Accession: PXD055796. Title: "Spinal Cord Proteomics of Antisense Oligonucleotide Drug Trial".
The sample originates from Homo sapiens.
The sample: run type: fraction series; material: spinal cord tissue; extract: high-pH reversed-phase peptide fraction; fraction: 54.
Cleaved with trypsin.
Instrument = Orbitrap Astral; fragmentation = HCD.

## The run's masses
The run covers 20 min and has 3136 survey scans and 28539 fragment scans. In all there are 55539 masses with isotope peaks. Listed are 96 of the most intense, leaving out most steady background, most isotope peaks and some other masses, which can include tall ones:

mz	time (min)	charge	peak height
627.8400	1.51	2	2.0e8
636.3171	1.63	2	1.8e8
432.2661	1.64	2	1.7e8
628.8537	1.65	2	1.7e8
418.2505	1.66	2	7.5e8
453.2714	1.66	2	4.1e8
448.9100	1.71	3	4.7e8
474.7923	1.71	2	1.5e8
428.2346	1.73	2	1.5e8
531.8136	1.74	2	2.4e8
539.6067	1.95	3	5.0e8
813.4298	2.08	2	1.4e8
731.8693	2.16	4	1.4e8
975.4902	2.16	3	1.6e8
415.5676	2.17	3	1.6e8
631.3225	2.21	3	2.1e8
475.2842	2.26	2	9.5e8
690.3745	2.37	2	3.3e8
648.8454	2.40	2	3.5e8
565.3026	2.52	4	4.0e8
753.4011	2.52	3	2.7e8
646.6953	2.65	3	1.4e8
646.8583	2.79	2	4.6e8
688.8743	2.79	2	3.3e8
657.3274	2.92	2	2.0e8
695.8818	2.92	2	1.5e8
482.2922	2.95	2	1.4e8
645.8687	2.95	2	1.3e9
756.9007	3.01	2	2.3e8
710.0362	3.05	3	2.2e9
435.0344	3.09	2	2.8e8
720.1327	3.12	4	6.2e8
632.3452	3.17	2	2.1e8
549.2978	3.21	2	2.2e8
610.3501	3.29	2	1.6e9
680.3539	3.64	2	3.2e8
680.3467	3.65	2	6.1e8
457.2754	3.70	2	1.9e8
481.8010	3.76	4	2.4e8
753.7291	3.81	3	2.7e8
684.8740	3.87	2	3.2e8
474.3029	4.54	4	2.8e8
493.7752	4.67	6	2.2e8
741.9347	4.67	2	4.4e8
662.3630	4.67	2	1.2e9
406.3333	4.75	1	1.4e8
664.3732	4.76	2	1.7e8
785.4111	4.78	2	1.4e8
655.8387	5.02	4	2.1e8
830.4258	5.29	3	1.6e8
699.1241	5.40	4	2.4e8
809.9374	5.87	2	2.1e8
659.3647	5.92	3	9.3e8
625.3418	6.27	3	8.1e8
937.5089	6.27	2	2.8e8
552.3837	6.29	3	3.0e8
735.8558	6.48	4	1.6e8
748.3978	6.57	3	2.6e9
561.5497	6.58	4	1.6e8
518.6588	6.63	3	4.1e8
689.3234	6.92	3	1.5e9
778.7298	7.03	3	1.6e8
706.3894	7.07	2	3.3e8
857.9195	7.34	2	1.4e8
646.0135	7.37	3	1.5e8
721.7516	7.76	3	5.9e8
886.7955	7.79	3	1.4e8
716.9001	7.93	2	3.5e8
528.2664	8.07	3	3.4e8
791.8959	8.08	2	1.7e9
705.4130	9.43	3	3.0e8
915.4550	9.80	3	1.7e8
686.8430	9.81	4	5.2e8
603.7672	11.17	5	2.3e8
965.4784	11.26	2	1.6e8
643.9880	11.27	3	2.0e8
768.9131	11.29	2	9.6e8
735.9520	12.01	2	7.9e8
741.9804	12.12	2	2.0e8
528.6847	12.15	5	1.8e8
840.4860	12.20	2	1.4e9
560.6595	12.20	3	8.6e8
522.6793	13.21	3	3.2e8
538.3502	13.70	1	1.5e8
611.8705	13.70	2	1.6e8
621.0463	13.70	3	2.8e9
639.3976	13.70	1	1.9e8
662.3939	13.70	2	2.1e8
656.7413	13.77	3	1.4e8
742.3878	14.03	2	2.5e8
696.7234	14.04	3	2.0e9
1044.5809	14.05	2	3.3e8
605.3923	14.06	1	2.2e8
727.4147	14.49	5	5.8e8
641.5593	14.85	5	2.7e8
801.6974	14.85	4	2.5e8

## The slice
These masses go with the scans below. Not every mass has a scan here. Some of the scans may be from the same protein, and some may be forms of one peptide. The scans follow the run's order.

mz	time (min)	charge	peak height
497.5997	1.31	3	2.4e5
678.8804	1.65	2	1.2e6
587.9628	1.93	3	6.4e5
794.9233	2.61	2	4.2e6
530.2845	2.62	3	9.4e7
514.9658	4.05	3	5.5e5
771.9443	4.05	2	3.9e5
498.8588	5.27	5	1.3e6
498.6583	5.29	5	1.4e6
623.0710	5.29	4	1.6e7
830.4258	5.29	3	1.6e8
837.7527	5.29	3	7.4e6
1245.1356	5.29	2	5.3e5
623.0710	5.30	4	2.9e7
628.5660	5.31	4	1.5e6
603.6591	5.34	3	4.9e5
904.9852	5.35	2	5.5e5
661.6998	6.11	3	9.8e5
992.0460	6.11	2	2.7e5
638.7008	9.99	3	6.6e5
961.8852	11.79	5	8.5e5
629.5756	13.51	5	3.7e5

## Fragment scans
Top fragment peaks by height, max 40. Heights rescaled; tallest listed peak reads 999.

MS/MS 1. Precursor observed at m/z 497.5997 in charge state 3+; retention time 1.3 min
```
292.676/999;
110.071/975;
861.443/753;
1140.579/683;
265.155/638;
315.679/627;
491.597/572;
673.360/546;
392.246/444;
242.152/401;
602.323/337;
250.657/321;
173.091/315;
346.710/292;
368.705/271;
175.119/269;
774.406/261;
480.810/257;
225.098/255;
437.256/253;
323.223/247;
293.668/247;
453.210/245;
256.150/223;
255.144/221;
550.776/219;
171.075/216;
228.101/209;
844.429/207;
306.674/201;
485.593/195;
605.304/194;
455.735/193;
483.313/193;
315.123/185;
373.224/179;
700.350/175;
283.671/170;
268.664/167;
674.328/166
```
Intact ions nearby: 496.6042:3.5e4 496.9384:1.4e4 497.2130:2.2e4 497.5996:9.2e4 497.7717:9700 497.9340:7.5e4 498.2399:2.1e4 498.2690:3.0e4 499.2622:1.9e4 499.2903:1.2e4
Best hit: [TMTpro]-SHTSTATQTPR
P(correct): 0.99
Lower-ranked matches: none
Annotation: y1 (175.119), y5 (602.323), y6 (673.360), y7 (774.406), y8 (861.443), b1 (392.246), b2++ (265.155), b3++ (315.679), y2-NH3 (255.144), b2-H2O++ (256.150), b3-H2O++ (306.674), prec-H2O+++ (491.597), TA internal (173.091), H immonium (110.071)

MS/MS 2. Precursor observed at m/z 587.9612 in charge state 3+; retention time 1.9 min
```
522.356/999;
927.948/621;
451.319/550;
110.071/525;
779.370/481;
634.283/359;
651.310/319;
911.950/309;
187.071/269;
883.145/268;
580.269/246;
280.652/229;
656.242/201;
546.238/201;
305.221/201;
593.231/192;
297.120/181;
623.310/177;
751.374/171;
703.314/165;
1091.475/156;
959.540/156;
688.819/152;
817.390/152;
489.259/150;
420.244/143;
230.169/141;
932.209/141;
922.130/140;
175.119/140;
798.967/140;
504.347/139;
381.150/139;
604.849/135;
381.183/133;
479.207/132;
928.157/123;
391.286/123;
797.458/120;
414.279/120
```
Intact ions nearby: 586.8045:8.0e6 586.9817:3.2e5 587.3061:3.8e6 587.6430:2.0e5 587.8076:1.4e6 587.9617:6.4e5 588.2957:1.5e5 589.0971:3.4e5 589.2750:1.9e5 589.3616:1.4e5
Best hit: [TMTpro]-N[Deamidated]C[Carbamidomethyl]AQGEGSMAK[TMTpro]
P(correct): 0.99
Lower-ranked matches: none
Annotation: y1 (451.319), y2 (522.356), y5 (797.458), b1 (420.244), b2 (580.269), b3 (651.310), b4 (779.370), y2-H2O (504.347), b3-NH3 (634.283), b8-H2O (1091.475), a3 (623.310), a4 (751.374)

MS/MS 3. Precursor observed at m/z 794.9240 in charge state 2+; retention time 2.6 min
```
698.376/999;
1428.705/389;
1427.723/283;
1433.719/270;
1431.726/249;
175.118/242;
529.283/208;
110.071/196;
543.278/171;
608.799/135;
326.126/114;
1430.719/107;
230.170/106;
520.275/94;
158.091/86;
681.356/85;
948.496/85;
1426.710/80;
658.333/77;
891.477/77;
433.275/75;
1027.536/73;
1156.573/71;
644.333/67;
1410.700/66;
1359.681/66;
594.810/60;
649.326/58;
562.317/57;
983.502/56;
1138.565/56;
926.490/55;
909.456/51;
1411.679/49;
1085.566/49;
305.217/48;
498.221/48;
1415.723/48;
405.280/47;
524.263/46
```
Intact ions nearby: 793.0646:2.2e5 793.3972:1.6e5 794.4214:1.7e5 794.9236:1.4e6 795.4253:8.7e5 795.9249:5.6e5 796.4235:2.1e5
Best hit: [TMTpro]-QETLDGHMVVR
P(correct): 0.99
Lower-ranked matches: none
Annotation: y1 (175.118), y6 (698.376), y8 (926.490), y9 (1027.536), y10 (1156.573), b1 (433.275), b2 (562.317), b5 (891.477), b6 (948.496), b7 (1085.566), b7++ (543.278), b8++ (608.799), b9++ (658.333), y1-NH3 (158.091), y6-NH3 (681.356), y8-NH3 (909.456), y10-H2O (1138.565), b9-H2O++ (649.326), a1 (405.280), GHM internal (326.126), H immonium (110.071), intact tag (305.217)

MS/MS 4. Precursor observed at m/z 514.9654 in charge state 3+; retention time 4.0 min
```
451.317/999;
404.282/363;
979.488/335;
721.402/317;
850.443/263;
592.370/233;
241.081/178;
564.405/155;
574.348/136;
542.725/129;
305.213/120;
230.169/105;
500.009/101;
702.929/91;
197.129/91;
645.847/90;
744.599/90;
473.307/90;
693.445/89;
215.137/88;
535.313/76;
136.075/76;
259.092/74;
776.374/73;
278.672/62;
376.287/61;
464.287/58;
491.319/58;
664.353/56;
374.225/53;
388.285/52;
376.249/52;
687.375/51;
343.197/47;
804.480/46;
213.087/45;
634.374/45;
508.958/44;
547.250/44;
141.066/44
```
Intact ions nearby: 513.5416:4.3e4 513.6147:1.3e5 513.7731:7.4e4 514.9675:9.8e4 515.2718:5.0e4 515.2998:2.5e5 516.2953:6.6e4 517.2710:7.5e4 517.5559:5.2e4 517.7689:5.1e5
Best hit: [TMTpro]-VSTEEELK[TMTpro]
P(correct): 0.99
Lower-ranked matches: none
Annotation: y1 (451.317), y2 (564.405), y3 (693.445), b1 (404.282), b2 (491.319), b3 (592.370), b4 (721.402), b5 (850.443), b6 (979.488), y4-H2O (804.480), b2-H2O (473.307), b3-H2O (574.348), a1 (376.287), prec-H2O+++ (508.958), EE-H2O internal (241.081), EE internal (259.092), intact tag (305.213)

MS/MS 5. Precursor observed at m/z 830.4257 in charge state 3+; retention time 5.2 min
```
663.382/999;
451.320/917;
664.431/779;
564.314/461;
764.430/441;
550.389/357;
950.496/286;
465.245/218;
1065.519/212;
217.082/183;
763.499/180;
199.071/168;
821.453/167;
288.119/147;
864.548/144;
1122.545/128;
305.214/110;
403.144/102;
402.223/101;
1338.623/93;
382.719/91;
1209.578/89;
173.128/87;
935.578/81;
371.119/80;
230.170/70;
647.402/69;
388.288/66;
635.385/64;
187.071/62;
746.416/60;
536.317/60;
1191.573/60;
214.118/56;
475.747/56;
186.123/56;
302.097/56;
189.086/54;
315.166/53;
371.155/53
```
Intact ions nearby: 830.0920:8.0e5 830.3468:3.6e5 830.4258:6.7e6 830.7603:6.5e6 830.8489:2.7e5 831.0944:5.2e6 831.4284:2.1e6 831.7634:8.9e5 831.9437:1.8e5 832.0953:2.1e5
Best hit: [TMTpro]-C[Carbamidomethyl]VVTGEDGSESEATVNVK[TMTpro]
P(correct): 0.99
Lower-ranked matches: none
Annotation: y1 (451.320), y2 (550.389), y3 (664.431), y4 (763.499), y5 (864.548), y6 (935.578), b1 (465.245), b2 (564.314), b3 (663.382), b4 (764.430), b5 (821.453), b6 (950.496), b7 (1065.519), b8 (1122.545), b9 (1209.578), b10 (1338.623), y3-NH3 (647.402), b4-H2O (746.416), b9-H2O (1191.573), a2 (536.317), a3 (635.385), VN-CO internal (186.123), GE internal (187.071), SE-CO internal (189.086), SE-H2O internal (199.071), VN internal (214.118), SE internal (217.082), TGE internal (288.119), GED internal (302.097), TVN internal (315.166), TGED internal (403.144), intact tag (305.214)

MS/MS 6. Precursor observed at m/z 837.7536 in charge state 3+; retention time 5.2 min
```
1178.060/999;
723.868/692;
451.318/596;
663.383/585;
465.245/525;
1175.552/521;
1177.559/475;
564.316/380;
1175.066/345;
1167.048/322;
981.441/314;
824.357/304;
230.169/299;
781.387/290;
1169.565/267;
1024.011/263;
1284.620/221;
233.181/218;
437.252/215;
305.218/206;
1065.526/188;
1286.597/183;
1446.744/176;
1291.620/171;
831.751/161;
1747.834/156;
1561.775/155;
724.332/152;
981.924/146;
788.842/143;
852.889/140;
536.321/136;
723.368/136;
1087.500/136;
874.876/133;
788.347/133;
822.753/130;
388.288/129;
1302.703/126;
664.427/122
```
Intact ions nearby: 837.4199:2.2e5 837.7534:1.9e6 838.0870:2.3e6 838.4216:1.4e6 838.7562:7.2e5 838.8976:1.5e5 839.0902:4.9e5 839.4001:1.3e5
Against scan 5, this peptide measures about 21.98 Da heavier. Recurring here: that scan's b1, b2, b3, b7, y1 and y3.
Best hit: [TMTpro]-C[Carbamidomethyl]VVTGEDGSESEATVNVK[TMTpro], carrying a sodium ion in place of a proton (+21.982 Da) at an undetermined site
P(correct): 0.90
Lower-ranked matches: none
Annotation: y1 (451.318), y3 (664.427), y9 (1302.703), y11 (1446.744), y11++ (723.868), y12 (1561.775), y12++ (781.387), y14 (1747.834), y17++ (1024.011), b1 (465.245), b2 (564.316), b3 (663.383), b7 (1065.526), a1 (437.252), a2 (536.321), prec-H2O+++ (831.751)

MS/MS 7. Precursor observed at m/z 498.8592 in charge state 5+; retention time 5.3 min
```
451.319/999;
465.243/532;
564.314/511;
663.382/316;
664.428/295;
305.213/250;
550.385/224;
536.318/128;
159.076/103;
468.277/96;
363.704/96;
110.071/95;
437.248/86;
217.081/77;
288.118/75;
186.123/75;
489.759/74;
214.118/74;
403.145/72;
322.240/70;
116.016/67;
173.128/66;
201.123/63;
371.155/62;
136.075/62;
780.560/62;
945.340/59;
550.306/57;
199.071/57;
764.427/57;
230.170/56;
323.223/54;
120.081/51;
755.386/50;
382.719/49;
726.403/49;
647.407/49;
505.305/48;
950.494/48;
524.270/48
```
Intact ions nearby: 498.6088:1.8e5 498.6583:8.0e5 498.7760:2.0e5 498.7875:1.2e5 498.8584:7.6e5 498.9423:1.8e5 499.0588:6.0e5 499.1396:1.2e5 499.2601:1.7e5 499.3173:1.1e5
Best hit: [TMTpro]-C[Carbamidomethyl]VVTGEDGSESEATVNVK[TMTpro] as its M+1 isotope
P(correct): 0.90
Lower-ranked matches: none
Annotation: y1 (451.319), y2 (550.385), y3 (664.428), b1 (465.243), b2 (564.314), b3 (663.382), b4 (764.427), b6 (950.494), y3-NH3 (647.407), a1 (437.248), a2 (536.318), TG internal (159.076), VT-CO internal (173.128), VN-CO internal (186.123), SE-H2O internal (199.071), VT internal (201.123), VN internal (214.118), SE internal (217.081), TGE internal (288.118), TGED internal (403.145), intact tag (305.213)

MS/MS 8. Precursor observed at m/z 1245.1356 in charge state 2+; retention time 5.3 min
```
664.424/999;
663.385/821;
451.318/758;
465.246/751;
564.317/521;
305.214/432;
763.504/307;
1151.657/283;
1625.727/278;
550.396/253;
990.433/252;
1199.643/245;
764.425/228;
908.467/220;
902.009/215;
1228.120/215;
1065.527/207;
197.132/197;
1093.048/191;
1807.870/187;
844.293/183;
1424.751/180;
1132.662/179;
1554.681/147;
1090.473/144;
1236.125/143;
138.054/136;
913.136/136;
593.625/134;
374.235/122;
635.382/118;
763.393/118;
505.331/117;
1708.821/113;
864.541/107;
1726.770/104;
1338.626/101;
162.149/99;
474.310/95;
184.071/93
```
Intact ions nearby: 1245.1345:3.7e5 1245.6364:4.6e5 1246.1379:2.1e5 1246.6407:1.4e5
The same neutral mass as scan 5, in a different charge state and at about the same time. Recurring here: scan 5's b4, b7, b10, y1, y2, y3, y4 and y5.
Best hit: [TMTpro]-C[Carbamidomethyl]VVTGEDGSESEATVNVK[TMTpro]
P(correct): 0.99
Lower-ranked matches: none
Annotation: y1 (451.318), y2 (550.396), y3 (664.424), y4 (763.504), y5 (864.541), y8 (1151.657), y11 (1424.751), b1 (465.246), b2 (564.317), b3 (663.385), b4 (764.425), b7 (1065.527), b10 (1338.626), b12 (1554.681), b13 (1625.727), b14 (1726.770), y14-NH3 (1708.821), a3 (635.382), prec-H2O++ (1236.125), intact tag (305.214)

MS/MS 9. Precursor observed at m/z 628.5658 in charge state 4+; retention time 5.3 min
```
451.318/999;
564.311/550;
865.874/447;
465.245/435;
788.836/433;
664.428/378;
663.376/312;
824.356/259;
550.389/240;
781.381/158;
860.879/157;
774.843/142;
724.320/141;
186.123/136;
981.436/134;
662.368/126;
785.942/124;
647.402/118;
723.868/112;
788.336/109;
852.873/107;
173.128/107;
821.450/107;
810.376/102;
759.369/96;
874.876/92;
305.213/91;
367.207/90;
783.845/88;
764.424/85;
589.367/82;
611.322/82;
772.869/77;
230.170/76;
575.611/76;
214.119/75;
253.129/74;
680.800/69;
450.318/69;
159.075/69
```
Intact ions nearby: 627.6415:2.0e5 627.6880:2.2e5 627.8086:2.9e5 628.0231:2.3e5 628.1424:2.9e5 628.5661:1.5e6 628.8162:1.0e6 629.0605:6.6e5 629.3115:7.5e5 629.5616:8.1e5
Same neutral mass as scan 6, in a different charge state and at about the same time. A modification may sit on another residue here, which would move the fragments between the two sites. Recurring here: that scan's b1, b2, b3, y1, y3, y11++ and y12++.
Best hit: [TMTpro]-C[Carbamidomethyl]VVTGEDGSESEATVNVK[TMTpro] with a sodium ion in place of a proton (+21.982 Da) (unlocalised)
P(correct): 0.90
Lower-ranked matches: none
Annotation: y1 (451.318), y2 (550.389), y3 (664.428), y11++ (723.868), y12++ (781.381), b1 (465.245), b2 (564.311), b3 (663.376), b4 (764.424), b5 (821.450), y3-NH3 (647.402), y12-NH3++ (772.869), TG internal (159.075), VN-CO internal (186.123), VN internal (214.119), intact tag (305.213)

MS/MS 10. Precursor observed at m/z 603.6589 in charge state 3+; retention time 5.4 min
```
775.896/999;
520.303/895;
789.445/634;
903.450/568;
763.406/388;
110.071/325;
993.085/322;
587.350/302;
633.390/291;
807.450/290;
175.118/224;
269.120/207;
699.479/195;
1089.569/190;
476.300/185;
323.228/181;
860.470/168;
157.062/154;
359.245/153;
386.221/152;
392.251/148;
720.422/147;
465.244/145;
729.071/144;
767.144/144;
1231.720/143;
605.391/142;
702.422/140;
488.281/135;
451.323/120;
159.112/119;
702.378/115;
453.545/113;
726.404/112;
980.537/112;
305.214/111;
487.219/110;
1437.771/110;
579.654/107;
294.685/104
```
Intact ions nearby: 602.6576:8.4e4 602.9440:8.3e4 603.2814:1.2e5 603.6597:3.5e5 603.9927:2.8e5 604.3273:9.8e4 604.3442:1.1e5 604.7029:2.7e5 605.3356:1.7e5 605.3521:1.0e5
Best hit: [TMTpro]-SQISSVNSDVEALR
P(correct): 0.99
Lower-ranked matches: none
Annotation: y1 (175.118), y3 (359.245), y4 (488.281), y5 (587.350), y6 (702.378), y8 (903.450), y10 (1089.569), b1 (392.251), b2 (520.303), b3 (633.390), b4 (720.422), b5 (807.450), b4-H2O (702.422), b5-H2O (789.445), a3 (605.391), intact tag (305.214)

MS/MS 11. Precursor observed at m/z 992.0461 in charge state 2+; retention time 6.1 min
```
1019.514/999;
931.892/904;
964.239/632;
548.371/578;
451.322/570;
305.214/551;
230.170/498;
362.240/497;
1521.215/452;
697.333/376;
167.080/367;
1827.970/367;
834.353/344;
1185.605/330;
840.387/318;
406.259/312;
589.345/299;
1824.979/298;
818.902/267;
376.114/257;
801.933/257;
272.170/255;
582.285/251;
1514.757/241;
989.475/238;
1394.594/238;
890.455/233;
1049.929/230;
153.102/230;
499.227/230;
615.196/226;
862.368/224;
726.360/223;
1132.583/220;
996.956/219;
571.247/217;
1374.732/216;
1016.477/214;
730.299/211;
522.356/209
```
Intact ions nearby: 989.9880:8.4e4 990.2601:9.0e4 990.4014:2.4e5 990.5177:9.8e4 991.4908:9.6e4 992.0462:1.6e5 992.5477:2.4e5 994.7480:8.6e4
Best hit: [TMTpro]-GSPNETELIESAK[TMTpro]
P(correct): 0.99
Lower-ranked matches: none
Annotation: y1 (451.322), y2 (522.356), b1 (362.240), b6 (890.455), b7 (1019.514), b8 (1132.583), b10 (1374.732), y8-NH3++ (589.345), b12-H2O (1514.757), intact tag (305.214)

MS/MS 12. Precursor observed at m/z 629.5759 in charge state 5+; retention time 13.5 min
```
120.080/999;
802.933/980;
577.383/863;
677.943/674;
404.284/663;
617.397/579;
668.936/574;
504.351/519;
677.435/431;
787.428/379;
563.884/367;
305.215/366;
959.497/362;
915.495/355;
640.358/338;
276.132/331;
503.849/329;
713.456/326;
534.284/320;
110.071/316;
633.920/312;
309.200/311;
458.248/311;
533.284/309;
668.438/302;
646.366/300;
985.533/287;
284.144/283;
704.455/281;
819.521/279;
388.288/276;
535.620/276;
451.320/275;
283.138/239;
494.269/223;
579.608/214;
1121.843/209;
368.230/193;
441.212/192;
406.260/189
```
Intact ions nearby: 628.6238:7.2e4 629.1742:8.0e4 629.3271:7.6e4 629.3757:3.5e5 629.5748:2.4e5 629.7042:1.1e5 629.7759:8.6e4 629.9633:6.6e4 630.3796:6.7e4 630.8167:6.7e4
Best hit: [TMTpro]-K[TMTpro]LVGFISAIPANIHIYDTEK[TMTpro] as its M+2 isotope
P(correct): 0.75
Lower-ranked matches: none
Annotation: y1 (451.320), y5 (959.497), y11++ (802.933), y11+++ (535.620), b4++ (503.849), b5++ (577.383), b6++ (633.920), b7++ (677.435), b7-H2O++ (668.438), b7-NH3++ (668.936), b8-NH3++ (704.455), PAN internal (283.138), PANIH internal (533.284), PANIHI internal (646.366), H immonium (110.071), F immonium (120.080), intact tag (305.215), b4++ isotope (504.351), PANIH internal isotope (534.284), b7++ isotope (677.943)

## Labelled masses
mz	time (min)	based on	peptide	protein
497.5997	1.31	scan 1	[TMTpro]-SHTSTATQTPR	CEP170B
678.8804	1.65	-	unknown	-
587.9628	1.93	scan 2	[TMTpro]-N[Deamidated]C[Carbamidomethyl]AQGEGSMAK[TMTpro]	UBE2O
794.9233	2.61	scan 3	[TMTpro]-QETLDGHMVVR	NCAM1
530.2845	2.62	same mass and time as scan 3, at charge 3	[TMTpro]-QETLDGHMVVR	NCAM1
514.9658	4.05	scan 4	[TMTpro]-VSTEEELK[TMTpro]	RNF213
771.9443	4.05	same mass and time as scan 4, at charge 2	[TMTpro]-VSTEEELK[TMTpro]	RNF213
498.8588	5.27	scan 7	[TMTpro]-C[Carbamidomethyl]VVTGEDGSESEATVNVK[TMTpro] as its M+1 isotope	NCAM1
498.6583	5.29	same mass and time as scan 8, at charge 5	[TMTpro]-C[Carbamidomethyl]VVTGEDGSESEATVNVK[TMTpro]	NCAM1
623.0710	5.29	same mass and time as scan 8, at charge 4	[TMTpro]-C[Carbamidomethyl]VVTGEDGSESEATVNVK[TMTpro]	NCAM1
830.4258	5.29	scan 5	[TMTpro]-C[Carbamidomethyl]VVTGEDGSESEATVNVK[TMTpro]	NCAM1
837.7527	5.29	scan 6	[TMTpro]-C[Carbamidomethyl]VVTGEDGSESEATVNVK[TMTpro] with a sodium ion in place of a proton (+21.982 Da) (unlocalised)	NCAM1
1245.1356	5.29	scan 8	[TMTpro]-C[Carbamidomethyl]VVTGEDGSESEATVNVK[TMTpro]	NCAM1
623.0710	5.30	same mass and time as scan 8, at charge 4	[TMTpro]-C[Carbamidomethyl]VVTGEDGSESEATVNVK[TMTpro]	NCAM1
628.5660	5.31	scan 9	[TMTpro]-C[Carbamidomethyl]VVTGEDGSESEATVNVK[TMTpro], carrying a sodium ion in place of a proton (+21.982 Da) at an undetermined site	NCAM1
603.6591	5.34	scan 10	[TMTpro]-SQISSVNSDVEALR	MPRIP
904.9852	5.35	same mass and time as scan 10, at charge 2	[TMTpro]-SQISSVNSDVEALR	MPRIP
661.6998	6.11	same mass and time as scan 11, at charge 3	[TMTpro]-GSPNETELIESAK[TMTpro]	RNF213
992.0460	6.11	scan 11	[TMTpro]-GSPNETELIESAK[TMTpro]	RNF213
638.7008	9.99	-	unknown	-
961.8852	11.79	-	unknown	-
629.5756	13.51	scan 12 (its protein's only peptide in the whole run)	[TMTpro]-K[TMTpro]LVGFISAIPANIHIYDTEK[TMTpro] as its M+2 isotope (uncertain)	NMT1, if the peptide is right (rests on one peptide)

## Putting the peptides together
- Scans 3, 5, 6, 7, 8 and 9: 2 peptides of Neural cell adhesion molecule 1 (NCAM1, P13591). These scans cover residues 96-113 and 362-372 of its 858 residues.
- Scans 4 and 11: 2 peptides of E3 ubiquitin-protein ligase RNF213 (RNF213, Q63HN8). These scans cover residues 2903-2915 and 3778-3785 of its 5207 residues.